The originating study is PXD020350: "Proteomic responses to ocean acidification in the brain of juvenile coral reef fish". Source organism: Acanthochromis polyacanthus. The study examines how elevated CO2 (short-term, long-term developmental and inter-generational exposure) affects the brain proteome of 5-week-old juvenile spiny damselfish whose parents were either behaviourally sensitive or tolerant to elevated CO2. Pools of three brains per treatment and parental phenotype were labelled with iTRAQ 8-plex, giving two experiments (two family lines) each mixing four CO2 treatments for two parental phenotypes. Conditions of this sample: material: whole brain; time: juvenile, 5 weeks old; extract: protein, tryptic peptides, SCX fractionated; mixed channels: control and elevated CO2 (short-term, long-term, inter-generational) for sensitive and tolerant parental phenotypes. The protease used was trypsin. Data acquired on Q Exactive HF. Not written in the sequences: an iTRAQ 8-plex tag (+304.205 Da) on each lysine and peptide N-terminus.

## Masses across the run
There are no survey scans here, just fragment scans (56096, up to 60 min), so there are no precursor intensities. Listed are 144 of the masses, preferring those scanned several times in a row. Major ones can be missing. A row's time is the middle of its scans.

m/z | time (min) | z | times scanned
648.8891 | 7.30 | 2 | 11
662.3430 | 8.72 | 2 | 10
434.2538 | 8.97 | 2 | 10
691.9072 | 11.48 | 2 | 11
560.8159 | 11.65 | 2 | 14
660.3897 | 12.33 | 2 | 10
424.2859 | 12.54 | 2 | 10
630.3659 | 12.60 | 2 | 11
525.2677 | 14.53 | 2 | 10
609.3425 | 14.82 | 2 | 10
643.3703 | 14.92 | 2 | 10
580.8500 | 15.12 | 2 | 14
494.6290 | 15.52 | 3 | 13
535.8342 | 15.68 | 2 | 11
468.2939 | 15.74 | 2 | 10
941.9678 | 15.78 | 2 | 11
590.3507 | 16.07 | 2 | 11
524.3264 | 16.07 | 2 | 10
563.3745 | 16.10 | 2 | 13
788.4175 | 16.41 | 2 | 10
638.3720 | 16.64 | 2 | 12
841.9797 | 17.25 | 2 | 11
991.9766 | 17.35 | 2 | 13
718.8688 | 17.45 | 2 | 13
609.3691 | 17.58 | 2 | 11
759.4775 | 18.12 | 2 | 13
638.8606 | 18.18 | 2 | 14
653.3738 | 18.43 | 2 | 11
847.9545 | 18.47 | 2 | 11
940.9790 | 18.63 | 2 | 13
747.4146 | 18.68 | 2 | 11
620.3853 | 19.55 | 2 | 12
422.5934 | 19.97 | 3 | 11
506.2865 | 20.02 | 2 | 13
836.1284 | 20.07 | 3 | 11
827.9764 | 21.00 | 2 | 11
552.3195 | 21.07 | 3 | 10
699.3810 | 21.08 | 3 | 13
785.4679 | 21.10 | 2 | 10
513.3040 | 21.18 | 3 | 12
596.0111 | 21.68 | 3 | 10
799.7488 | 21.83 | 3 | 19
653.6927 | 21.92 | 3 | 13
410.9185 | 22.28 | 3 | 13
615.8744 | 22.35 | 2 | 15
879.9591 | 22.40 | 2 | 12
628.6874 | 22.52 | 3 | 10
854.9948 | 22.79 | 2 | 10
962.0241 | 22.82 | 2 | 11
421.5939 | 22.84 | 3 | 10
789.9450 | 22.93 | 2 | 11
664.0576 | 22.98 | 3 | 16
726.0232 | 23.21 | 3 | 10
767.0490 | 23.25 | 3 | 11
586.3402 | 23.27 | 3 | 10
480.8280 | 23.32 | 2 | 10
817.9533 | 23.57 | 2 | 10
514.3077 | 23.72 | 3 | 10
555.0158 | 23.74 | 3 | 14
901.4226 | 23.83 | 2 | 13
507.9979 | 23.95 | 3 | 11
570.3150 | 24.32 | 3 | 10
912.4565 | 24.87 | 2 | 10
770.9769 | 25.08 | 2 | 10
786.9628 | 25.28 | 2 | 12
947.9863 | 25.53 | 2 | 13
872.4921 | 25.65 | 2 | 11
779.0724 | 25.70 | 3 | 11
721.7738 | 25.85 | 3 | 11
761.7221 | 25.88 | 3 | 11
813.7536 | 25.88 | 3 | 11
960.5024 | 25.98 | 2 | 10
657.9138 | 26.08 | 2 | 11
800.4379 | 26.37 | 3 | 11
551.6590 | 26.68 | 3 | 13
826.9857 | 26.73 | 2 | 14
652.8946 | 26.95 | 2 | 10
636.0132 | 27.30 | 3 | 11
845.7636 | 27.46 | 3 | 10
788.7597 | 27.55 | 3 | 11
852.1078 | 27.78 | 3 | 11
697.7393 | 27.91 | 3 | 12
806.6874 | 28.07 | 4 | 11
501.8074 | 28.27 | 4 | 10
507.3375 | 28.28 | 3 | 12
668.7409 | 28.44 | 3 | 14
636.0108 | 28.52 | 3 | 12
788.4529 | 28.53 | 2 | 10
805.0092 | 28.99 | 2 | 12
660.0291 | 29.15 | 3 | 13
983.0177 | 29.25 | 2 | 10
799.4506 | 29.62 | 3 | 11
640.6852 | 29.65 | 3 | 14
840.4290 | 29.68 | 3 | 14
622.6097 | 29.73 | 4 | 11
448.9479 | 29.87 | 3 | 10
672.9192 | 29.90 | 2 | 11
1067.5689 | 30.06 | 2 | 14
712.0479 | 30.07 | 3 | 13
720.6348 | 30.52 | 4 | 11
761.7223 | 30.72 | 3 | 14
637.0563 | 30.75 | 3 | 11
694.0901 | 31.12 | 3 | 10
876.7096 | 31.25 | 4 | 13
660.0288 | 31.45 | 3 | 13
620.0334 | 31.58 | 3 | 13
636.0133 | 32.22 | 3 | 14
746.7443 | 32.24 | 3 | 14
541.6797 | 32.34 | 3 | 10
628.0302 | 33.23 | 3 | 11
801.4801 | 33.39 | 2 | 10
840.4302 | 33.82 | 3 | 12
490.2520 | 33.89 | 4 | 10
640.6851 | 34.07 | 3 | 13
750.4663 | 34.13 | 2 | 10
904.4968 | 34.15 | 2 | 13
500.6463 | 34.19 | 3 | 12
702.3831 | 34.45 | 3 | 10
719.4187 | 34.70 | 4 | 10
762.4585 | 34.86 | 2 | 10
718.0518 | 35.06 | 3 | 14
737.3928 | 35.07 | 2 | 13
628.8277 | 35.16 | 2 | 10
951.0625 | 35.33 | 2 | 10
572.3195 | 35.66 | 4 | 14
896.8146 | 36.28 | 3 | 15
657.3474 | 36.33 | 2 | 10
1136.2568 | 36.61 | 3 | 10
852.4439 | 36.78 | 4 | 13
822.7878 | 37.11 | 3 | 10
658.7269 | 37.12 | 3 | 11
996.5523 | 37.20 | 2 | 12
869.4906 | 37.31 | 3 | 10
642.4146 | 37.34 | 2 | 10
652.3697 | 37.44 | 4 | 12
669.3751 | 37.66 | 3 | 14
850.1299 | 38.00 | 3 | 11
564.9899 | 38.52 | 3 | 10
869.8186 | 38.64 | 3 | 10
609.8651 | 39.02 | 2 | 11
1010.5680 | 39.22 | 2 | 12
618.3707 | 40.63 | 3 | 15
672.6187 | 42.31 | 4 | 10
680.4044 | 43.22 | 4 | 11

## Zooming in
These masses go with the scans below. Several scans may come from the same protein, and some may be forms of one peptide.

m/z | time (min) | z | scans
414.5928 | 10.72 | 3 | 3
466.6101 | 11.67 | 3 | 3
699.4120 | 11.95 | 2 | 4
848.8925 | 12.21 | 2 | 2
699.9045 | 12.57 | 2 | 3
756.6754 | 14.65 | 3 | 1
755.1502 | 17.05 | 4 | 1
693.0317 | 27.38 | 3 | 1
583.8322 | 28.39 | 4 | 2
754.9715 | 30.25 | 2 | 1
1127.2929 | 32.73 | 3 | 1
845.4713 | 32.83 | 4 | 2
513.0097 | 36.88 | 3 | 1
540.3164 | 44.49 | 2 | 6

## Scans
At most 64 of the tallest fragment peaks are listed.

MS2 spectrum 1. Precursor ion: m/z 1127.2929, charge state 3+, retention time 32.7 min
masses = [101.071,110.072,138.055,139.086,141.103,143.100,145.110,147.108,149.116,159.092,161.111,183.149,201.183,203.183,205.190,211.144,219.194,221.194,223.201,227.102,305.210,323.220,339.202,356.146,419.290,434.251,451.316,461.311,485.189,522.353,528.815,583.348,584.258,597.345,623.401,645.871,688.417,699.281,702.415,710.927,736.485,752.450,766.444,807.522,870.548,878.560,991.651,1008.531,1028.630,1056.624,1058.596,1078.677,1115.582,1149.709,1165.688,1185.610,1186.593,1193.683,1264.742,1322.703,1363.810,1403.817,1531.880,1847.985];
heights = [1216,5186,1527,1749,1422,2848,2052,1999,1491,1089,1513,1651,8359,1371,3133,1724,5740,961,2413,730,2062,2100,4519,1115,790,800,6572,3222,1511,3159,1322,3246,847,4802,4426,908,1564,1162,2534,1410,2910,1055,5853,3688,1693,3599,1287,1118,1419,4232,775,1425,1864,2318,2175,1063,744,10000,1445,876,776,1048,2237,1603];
Peptide: RPIAQWHPLQPEEEVDASLAALTAK picked at isotope +1
Certainty: almost certain
Fragment ions:
imm(Q): 101.071
imm(H): 110.072
imm(W): 159.092
internal PI-CO: 183.149
internal PI: 211.144
internal PE: 227.102
intact tag: 305.210
internal PLQ: 339.202
internal PEE: 356.146
y_1: 451.316
b_1: 461.311
internal PEEE: 485.189
y_2: 522.353
b_6^2: 528.815
internal PEEEV: 584.258
b_7^2: 597.345
y_3: 623.401
b_8^2: 645.871
internal PEEEVD: 699.281
b_9^2: 702.415
y_4: 736.485
b_10^2: 766.444
y_5: 807.522
b_5: 870.548
y_6: 878.560
y_7: 991.651
b_14^2: 1008.531
a_6: 1028.630
b_6: 1056.624
y_8: 1078.677
b_16^2: 1115.582
y_9: 1149.709
a_7: 1165.688
b_18-H2O^2: 1185.610
b_7: 1193.683
y_10: 1264.742
y_11: 1363.810
b_9: 1403.817
b_10: 1531.880
y_15: 1847.985

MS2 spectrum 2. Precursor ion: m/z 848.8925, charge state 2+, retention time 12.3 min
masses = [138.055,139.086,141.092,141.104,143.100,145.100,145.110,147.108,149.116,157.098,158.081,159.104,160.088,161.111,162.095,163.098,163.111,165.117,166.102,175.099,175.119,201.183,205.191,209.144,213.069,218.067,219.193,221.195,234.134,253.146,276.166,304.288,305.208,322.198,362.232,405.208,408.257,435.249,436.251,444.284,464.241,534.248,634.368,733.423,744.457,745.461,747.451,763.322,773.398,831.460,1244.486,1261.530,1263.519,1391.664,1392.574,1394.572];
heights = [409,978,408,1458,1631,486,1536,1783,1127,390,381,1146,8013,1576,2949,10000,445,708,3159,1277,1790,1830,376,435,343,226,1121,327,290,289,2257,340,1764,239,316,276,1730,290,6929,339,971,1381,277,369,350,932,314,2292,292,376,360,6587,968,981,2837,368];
Peptide: MPANTDNDEETR
Certainty: almost certain
Fragment ions:
y_1: 175.119
y_2: 276.166
y_3: 405.208
a_1: 408.257
b_1: 436.251
y_4: 534.248
y_6: 763.322
y_11: 1261.530

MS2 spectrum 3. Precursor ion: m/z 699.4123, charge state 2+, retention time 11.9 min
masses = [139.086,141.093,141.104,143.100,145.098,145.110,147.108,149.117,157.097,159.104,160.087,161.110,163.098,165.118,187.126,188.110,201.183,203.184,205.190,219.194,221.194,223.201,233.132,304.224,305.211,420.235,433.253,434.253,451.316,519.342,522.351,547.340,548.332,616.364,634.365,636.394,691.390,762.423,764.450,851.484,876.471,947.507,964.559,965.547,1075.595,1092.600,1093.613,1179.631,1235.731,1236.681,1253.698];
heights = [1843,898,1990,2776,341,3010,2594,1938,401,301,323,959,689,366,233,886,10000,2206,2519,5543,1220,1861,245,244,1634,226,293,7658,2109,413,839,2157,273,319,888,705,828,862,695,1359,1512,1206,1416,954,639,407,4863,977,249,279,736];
Peptide: EISGANAK
Certainty: almost certain
Fragment ions:
intact tag: 305.211
b_1: 434.253
y_1: 451.316
a_2: 519.342
y_2: 522.351
b_2: 547.340
b_3-H2O: 616.364
b_3: 634.365
y_3: 636.394
b_4: 691.390
b_5: 762.423
y_5: 764.450
y_6: 851.484
b_6: 876.471
b_7: 947.507
y_7: 964.559

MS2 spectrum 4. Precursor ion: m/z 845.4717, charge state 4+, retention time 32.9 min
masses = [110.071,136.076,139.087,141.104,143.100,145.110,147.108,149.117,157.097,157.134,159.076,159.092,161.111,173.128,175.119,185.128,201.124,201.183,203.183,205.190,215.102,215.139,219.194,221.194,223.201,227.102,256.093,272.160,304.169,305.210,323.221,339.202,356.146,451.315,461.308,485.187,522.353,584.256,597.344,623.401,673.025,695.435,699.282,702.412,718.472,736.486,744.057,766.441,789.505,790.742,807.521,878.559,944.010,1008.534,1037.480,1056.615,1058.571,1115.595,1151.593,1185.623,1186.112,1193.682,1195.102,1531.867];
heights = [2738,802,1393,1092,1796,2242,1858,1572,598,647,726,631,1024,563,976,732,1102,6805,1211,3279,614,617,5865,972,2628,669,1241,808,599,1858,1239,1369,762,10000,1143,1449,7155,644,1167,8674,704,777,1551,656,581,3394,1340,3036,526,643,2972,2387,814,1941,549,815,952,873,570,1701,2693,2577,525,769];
Peptide: RPIAQWHPLQPEEEVDASLAALTAK
Certainty: almost certain
Fragment ions:
imm(H): 110.071
internal IA-CO: 157.134
internal AS: 159.076
imm(W): 159.092
internal SL-CO: 173.128
internal IA: 185.128
internal SL: 201.124
internal VD: 215.102
internal LT: 215.139
internal PE: 227.102
internal ASL: 272.160
intact tag: 305.210
internal PLQ: 339.202
internal PEE: 356.146
y_1: 451.315
b_1: 461.308
internal PEEE: 485.187
y_2: 522.353
internal PEEEV: 584.256
b_7^2: 597.344
y_3: 623.401
internal PEEEVD: 699.282
b_9^2: 702.412
y_4-H2O: 718.472
y_4: 736.486
b_16^3: 744.057
b_10^2: 766.441
y_5-H2O: 789.505
y_5: 807.521
y_6: 878.559
b_13^2: 944.010
b_14^2: 1008.534
b_6: 1056.615
b_7: 1193.682
b_10: 1531.867

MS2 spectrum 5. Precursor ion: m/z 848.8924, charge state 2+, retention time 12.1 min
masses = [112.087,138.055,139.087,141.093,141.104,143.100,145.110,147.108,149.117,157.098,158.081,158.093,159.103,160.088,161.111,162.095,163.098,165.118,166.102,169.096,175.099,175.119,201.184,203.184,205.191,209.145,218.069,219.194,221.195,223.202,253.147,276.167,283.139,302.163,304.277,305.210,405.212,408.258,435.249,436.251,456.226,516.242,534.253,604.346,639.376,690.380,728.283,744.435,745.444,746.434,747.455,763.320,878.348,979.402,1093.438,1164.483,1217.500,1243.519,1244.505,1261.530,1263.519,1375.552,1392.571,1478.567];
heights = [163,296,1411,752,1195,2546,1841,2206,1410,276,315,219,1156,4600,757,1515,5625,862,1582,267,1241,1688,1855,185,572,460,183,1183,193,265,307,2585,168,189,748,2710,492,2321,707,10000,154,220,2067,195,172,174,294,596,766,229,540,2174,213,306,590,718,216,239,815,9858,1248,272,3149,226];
Same precursor as scan 2 and at about the same time. Shared peaks include that scan's b_1, y_1, y_2, y_3, y_4, y_6 and y_11.
Peptide: MPANTDNDEETR
Certainty: almost certain
Fragment ions:
imm(R-NH3): 112.087
internal PA-CO: 141.104
y_1-NH3: 158.093
internal PA: 169.096
y_1: 175.119
y_2: 276.167
internal PAN: 283.139
intact tag: 305.210
y_3: 405.212
a_1: 408.258
b_1: 436.251
y_4-H2O: 516.242
y_4: 534.253
b_3: 604.346
y_6: 763.320
y_7: 878.348
y_8: 979.402
y_9: 1093.438
y_10: 1164.483
y_11-H2O: 1243.519
y_11-NH3: 1244.505
y_11: 1261.530

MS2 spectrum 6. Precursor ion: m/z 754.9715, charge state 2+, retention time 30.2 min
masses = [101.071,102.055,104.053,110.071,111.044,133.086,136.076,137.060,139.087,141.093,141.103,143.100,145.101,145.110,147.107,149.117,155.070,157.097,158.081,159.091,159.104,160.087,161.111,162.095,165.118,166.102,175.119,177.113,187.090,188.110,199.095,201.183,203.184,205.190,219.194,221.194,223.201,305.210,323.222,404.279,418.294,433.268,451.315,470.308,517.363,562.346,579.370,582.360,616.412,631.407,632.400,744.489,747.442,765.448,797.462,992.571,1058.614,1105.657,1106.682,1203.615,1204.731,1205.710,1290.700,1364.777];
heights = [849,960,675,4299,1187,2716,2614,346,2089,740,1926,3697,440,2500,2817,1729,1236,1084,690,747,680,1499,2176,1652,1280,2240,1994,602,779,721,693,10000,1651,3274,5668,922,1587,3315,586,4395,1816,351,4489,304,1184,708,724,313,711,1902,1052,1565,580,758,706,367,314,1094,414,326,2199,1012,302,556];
Peptide: VLNLWQK
Certainty: almost certain
Fragment ions:
imm(Q): 101.071
imm(W): 159.091
intact tag: 305.210
b_1: 404.279
y_1: 451.315
b_2: 517.363
y_2-NH3: 562.346
y_2: 579.370
b_3: 631.407
b_4: 744.489
y_3-H2O: 747.442
y_3: 765.448
y_5: 992.571
b_6: 1058.614
y_6: 1105.657

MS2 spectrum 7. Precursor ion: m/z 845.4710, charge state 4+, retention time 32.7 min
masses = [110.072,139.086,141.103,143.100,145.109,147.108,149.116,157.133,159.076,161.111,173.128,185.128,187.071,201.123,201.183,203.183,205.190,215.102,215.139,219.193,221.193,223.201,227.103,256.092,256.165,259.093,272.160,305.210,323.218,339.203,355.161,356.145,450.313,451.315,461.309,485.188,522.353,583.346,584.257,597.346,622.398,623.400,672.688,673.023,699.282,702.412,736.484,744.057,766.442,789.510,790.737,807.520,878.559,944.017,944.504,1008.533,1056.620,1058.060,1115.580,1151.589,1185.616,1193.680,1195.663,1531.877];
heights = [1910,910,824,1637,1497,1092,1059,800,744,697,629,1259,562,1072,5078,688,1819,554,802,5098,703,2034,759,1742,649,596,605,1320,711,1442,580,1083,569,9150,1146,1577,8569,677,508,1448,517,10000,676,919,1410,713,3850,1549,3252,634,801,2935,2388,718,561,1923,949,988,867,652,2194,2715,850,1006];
Same precursor as scan 4 and at about the same time. Recurring here: that scan's b_14^2, b_16^3, y_1, y_2, y_3, y_4, y_5 and y_6.
Peptide: RPIAQWHPLQPEEEVDASLAALTAK
Certainty: almost certain
Fragment ions:
imm(H): 110.072
internal IA-CO: 157.133
internal AS: 159.076
internal SL-CO: 173.128
internal IA: 185.128
internal DA: 187.071
internal SL: 201.123
internal VD: 215.102
internal LT: 215.139
internal PE: 227.103
internal LAA: 256.165
internal EE: 259.093
internal ASL: 272.160
intact tag: 305.210
internal PLQ: 339.203
internal QPE: 355.161
internal PEE: 356.145
y_1: 451.315
b_1: 461.309
internal PEEE: 485.188
y_2: 522.353
internal PEEEV: 584.257
b_7^2: 597.346
y_3: 623.400
b_14^3: 672.688
b_14^3 iso1: 673.023
internal PEEEVD: 699.282
b_9^2: 702.412
y_4: 736.484
b_16^3: 744.057
b_10^2: 766.442
y_5-H2O: 789.510
y_5: 807.520
y_6: 878.559
b_13^2: 944.017
b_14^2: 1008.533
b_6: 1056.620
b_15^2: 1058.060
b_16^2: 1115.580
b_18-H2O^2: 1185.616
b_7: 1193.680
b_10: 1531.877

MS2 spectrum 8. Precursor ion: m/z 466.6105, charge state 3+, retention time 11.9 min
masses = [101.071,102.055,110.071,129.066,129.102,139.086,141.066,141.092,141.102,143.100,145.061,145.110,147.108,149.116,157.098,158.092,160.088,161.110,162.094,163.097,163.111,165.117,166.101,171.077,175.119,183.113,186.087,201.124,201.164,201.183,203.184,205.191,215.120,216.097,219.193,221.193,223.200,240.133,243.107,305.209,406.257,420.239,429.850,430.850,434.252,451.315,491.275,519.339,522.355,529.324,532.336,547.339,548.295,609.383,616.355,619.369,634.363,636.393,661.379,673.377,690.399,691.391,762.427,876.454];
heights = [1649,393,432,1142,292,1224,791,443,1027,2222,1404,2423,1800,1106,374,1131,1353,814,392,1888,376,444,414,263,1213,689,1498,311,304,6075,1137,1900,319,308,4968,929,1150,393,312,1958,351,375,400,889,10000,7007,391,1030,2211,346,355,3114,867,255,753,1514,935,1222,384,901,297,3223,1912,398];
Same neutral mass as scan 3, in a different charge state and at about the same time. The peaks in common include scan 3's b_2, b_3, b_4, b_5, b_6, y_1, y_2 and y_3.
Peptide: EISGANAK
Certainty: almost certain
Fragment ions:
internal GA-CO: 101.071
imm(E): 102.055
internal GA: 129.066
internal SG: 145.061
internal AN-CO: 158.092
internal IS-H2O: 183.113
internal AN: 186.087
internal IS: 201.124
internal SGA: 216.097
internal GAN: 243.107
intact tag: 305.209
a_1: 406.257
b_1: 434.252
y_1: 451.315
a_2: 519.339
y_2: 522.355
b_2-H2O: 529.324
b_2: 547.339
b_3-H2O: 616.355
y_3-NH3: 619.369
b_3: 634.363
y_3: 636.393
b_4-H2O: 673.377
y_4-NH3: 690.399
b_4: 691.391
b_5: 762.427
b_6: 876.454

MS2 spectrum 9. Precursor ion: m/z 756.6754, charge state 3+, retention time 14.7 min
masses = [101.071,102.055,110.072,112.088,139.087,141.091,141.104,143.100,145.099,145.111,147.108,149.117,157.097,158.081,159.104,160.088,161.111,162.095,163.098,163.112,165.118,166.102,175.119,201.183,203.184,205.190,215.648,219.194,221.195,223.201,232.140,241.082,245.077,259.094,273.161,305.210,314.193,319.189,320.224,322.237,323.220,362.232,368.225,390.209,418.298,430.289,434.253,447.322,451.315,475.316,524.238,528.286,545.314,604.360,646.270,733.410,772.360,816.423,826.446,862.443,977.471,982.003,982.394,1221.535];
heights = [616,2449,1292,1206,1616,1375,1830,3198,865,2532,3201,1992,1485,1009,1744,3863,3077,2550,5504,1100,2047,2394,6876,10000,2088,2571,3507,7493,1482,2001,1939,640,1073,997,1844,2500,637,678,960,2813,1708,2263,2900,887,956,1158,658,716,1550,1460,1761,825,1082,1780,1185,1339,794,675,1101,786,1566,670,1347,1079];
Peptide: GLEEEDEDEEEDDVRR
Certainty: almost certain
Fragment ions:
imm(E): 102.055
imm(R-NH3): 112.088
y_1: 175.119
y_3^2: 215.648
y_4^2: 273.161
intact tag: 305.210
y_2-NH3: 314.193
b_1: 362.232
y_3: 430.289
a_2: 447.322
b_2: 475.316
y_8^2: 524.238
y_4-NH3: 528.286
y_4: 545.314
b_3: 604.360
y_10^2: 646.270
b_4: 733.410
y_6-NH3: 772.360
b_5: 862.443
b_6: 977.471
b_8: 1221.535

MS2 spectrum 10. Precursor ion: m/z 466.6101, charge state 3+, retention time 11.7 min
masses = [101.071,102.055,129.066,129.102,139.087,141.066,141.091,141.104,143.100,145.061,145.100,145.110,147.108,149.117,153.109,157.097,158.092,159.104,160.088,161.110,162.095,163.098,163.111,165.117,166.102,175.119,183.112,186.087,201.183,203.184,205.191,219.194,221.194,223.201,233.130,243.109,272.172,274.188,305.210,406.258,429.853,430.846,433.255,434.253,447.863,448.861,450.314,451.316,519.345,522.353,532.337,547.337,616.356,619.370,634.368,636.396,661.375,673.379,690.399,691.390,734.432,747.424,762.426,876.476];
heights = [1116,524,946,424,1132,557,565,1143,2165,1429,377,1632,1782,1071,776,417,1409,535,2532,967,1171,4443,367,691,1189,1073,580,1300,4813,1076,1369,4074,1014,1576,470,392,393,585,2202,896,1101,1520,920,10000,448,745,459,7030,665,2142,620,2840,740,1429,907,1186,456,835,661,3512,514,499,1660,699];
The same precursor as scan 8 and at about the same time. The peaks in common include that scan's b_1, b_2, b_3, b_4, b_5, y_1, y_2 and y_3.
Peptide: EISGANAK
Certainty: almost certain
Fragment ions:
imm(E): 102.055
internal GAN: 243.109
intact tag: 305.210
a_1: 406.258
b_1: 434.253
y_1: 451.316
a_2: 519.345
y_2: 522.353
b_2: 547.337
b_3-H2O: 616.356
y_3-NH3: 619.370
b_3: 634.368
y_3: 636.396
b_4-H2O: 673.379
b_4: 691.390
a_5: 734.432
y_5-NH3: 747.424
b_5: 762.426
b_6: 876.476

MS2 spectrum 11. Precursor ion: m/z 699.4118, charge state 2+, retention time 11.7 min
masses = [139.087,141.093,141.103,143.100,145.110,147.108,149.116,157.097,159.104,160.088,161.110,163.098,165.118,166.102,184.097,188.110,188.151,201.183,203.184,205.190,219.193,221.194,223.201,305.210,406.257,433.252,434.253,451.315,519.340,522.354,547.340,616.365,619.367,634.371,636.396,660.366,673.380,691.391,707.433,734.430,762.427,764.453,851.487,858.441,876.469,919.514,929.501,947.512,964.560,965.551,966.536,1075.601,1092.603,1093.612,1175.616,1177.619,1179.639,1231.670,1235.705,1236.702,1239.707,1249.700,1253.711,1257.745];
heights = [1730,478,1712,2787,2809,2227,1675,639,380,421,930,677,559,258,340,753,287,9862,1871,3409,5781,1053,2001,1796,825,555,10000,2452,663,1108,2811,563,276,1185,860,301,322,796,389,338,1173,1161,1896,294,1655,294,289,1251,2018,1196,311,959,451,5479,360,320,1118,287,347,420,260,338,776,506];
The same neutral mass as scan 10, at another charge and at about the same time. The peaks in common include that scan's b_2, b_3, b_4, b_5, b_6, y_1, y_2 and y_3.
Peptide: EISGANAK
Certainty: almost certain
Fragment ions:
intact tag: 305.210
a_1: 406.257
b_1: 434.253
y_1: 451.315
a_2: 519.340
y_2: 522.354
b_2: 547.340
y_3-NH3: 619.367
b_3: 634.371
y_3: 636.396
b_4-H2O: 673.380
b_4: 691.391
y_4: 707.433
a_5: 734.430
b_5: 762.427
y_5: 764.453
y_6: 851.487
b_6: 876.469
a_7: 919.514
b_7-H2O: 929.501
b_7: 947.512
y_7: 964.560

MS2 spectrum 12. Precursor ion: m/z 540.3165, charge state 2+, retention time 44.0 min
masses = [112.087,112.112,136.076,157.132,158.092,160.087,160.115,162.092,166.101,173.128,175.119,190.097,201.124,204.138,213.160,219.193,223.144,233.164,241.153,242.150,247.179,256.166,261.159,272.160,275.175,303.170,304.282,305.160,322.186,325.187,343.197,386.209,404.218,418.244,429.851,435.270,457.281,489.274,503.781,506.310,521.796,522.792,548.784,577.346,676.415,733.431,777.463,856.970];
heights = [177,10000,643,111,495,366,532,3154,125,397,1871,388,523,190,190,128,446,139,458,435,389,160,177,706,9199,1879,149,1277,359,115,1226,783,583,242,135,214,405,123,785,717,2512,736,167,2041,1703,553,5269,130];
Peptide: unassigned

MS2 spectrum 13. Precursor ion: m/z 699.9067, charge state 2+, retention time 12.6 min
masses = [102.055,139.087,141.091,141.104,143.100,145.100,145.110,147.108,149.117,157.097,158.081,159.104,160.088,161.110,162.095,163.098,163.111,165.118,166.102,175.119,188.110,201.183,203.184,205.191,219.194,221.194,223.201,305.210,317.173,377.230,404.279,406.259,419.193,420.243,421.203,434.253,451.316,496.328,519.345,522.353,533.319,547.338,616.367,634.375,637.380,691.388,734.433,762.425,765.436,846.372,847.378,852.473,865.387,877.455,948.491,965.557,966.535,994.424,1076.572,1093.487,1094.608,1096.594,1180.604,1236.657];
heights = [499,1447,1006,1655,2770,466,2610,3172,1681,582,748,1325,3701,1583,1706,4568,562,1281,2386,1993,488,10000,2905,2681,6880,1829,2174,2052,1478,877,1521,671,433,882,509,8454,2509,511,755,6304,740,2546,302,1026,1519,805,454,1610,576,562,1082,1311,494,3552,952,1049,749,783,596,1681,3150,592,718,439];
Relative to scan 3, the neutral mass is about 0.99 Da heavier. Shared peaks include scan 3's b_1, b_2, b_3, b_4, b_5, y_1 and y_2. Shifted by that mass: that scan's b_6 to 877.455, b_7 to 948.491, y_3 to 637.380, y_5 to 765.436, y_6 to 852.473.
Peptide: EISGAN(+0.98)AK
Certainty: almost certain
Fragment ions:
imm(E): 102.055
intact tag: 305.210
a_1: 406.259
b_1: 434.253
y_1: 451.316
a_2: 519.345
y_2: 522.353
b_2: 547.338
b_3-H2O: 616.367
b_3: 634.375
y_3: 637.380
b_4: 691.388
a_5: 734.433
b_5: 762.425
y_5: 765.436
y_6: 852.473
b_6: 877.455
b_7: 948.491
y_7: 965.557

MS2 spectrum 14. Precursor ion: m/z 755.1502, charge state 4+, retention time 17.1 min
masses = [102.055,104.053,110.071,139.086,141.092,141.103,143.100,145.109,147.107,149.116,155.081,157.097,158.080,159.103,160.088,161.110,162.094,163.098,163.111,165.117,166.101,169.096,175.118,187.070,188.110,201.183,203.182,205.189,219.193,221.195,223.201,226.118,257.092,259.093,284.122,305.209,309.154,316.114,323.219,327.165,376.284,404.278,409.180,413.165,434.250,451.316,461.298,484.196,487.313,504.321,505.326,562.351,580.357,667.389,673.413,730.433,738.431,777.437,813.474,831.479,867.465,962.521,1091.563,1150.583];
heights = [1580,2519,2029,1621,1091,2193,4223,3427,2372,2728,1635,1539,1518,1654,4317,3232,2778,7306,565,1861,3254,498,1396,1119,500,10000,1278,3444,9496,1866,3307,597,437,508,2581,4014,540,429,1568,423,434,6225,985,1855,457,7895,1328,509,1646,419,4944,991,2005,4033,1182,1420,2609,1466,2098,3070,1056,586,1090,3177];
Peptide: VTPAGTMETNKEPGEEASEK
Certainty: almost certain
Fragment ions:
imm(E): 102.055
imm(M): 104.053
internal PAG: 226.118
internal EPG: 284.122
intact tag: 305.209
internal GEE: 316.114
internal TPAG: 327.165
a_1: 376.284
b_1: 404.278
internal EPGE: 413.165
y_1: 451.316
b_2-H2O: 487.313
b_2: 505.326
y_2-H2O: 562.351
y_2: 580.357
y_3: 667.389
b_4: 673.413
b_5: 730.433
y_4: 738.431
internal ETNK: 777.437
b_6-H2O: 813.474
b_6: 831.479
y_5: 867.465
b_7: 962.521
b_8: 1091.563
y_8: 1150.583

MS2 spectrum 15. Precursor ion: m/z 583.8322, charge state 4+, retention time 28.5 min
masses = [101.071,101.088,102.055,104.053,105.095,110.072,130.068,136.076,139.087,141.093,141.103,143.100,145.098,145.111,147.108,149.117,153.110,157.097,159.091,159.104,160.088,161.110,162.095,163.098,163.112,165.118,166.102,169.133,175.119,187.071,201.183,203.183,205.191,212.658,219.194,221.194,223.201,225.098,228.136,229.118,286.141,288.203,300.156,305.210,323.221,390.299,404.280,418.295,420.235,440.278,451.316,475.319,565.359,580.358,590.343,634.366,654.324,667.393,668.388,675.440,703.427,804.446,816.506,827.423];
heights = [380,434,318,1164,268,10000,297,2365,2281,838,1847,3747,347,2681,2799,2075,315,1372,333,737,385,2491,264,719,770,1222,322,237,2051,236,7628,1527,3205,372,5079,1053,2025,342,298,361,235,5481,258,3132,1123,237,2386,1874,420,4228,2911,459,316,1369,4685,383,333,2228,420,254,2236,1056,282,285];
Peptide: unassigned

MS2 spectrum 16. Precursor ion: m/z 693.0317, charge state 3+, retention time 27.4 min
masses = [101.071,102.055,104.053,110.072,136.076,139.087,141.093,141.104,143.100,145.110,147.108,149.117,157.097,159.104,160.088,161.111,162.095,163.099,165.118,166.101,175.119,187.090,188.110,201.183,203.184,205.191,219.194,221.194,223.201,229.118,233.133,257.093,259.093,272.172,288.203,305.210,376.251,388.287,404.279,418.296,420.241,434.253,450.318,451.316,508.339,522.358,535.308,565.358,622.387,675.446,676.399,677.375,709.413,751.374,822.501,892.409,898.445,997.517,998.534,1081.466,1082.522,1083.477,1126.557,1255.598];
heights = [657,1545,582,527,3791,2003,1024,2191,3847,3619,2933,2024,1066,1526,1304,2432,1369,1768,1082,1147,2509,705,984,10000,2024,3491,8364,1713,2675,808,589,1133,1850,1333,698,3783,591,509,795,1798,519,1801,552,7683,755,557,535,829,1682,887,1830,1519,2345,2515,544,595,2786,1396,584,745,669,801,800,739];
Peptide: ETSEFVEEISGNK
Certainty: almost certain
Fragment ions:
imm(E): 102.055
intact tag: 305.210
b_1: 434.253
y_1: 451.316
b_2: 535.308
y_2: 565.358
y_3: 622.387
y_4: 709.413
b_4: 751.374
y_5: 822.501
b_5: 898.445
b_6: 997.517
b_7: 1126.557
b_8: 1255.598

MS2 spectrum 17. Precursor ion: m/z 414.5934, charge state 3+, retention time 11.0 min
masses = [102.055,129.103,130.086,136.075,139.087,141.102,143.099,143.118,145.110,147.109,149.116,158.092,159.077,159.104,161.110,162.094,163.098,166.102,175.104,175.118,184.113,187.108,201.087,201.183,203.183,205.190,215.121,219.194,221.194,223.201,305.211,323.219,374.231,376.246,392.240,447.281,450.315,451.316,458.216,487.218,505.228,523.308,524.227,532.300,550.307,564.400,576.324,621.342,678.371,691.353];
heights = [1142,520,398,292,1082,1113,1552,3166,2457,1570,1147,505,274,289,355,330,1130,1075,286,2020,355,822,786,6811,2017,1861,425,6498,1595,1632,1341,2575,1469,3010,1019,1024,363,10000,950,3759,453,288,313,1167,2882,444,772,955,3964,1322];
Peptide: STGAGLK
Certainty: highly likely
Fragment ions:
intact tag: 305.211
b_1: 392.240
y_1: 451.316
b_3-H2O: 532.300
b_3: 550.307
y_2: 564.400
b_4: 621.342
b_5: 678.371

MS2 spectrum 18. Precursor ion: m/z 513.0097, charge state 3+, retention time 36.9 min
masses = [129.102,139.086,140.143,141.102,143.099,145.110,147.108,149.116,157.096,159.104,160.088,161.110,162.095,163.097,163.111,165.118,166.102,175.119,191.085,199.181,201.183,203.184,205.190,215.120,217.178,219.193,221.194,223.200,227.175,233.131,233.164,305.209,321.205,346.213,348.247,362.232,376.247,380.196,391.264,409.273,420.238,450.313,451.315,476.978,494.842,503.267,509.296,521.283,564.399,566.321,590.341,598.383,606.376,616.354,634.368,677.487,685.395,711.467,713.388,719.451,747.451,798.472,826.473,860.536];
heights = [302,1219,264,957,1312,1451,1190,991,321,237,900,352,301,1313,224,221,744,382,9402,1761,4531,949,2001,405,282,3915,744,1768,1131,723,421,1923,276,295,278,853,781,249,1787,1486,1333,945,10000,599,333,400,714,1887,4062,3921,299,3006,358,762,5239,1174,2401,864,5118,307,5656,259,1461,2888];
Peptide: DTLLLLLK
Certainty: almost certain
Fragment ions:
intact tag: 305.209
b_1: 420.238
y_1: 451.315
b_2: 521.283
y_2: 564.399
a_3: 606.376
b_3-H2O: 616.354
b_3: 634.368
y_3: 677.487
a_4: 719.451
b_4: 747.451
b_5: 860.536
Further peaks fit a co-eluting peptide: GFGFILFK/3 at m/z 512.98, with b_2 509.296, b_3 566.321, y_2 598.383, y_3 711.467, b_4 713.388, b_5 826.473

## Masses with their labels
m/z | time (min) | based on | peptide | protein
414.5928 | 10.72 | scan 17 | STGAGLK | Synaptotagmin IIa (A0A3Q1GQI1)
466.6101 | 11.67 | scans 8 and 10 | EISGANAK | Barrier to autointegration nuclear assembly factor 1 (A0A3Q1F731)
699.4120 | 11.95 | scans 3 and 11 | EISGANAK | Barrier to autointegration nuclear assembly factor 1 (A0A3Q1F731)
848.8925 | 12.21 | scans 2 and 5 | MPANTDNDEETR | Regulator of microtubule dynamics protein 3 (A0A3Q1FNS5)
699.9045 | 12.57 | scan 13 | EISGAN(+0.98)AK | Barrier to autointegration nuclear assembly factor 1 (A0A3Q1F731)
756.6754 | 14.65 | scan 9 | GLEEEDEDEEEDDVRR | Regulator of microtubule dynamics protein 3 (A0A3Q1FNS5)
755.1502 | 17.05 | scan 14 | VTPAGTMETNKEPGEEASEK | SR-related CTD-associated factor 4a (A0A3Q1EC21)
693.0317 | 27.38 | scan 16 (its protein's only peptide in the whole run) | ETSEFVEEISGNK | Mitofusin 1b (A0A3Q1FHS9) (rests on one peptide)
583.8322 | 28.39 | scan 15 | unknown | -
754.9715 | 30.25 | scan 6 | VLNLWQK | SR-related CTD-associated factor 4a (A0A3Q1EC21)
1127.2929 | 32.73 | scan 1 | RPIAQWHPLQPEEEVDASLAALTAK picked at isotope +1 | Synaptotagmin IIa (A0A3Q1GQI1)
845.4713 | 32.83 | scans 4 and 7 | RPIAQWHPLQPEEEVDASLAALTAK | Synaptotagmin IIa (A0A3Q1GQI1)
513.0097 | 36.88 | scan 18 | DTLLLLLK | von Willebrand factor A domain containing 5A (A0A3Q1ECY1)
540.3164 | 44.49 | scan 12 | unknown | -

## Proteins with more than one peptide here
- Scans 1, 4, 7 and 17: 2 peptides of Synaptotagmin IIa (A0A3Q1GQI1). These scans cover residues 391-397 and 408-432 of its 433 residues.
- Scans 2, 5 and 9: 2 peptides of Regulator of microtubule dynamics protein 3 (A0A3Q1FNS5). These scans cover residues 235-250 and 471-482 of its 505 residues.
- Scans 6 and 14: 2 peptides of SR-related CTD-associated factor 4a (A0A3Q1EC21). These scans cover residues 113-119 and 1053-1072 of its 1114 residues.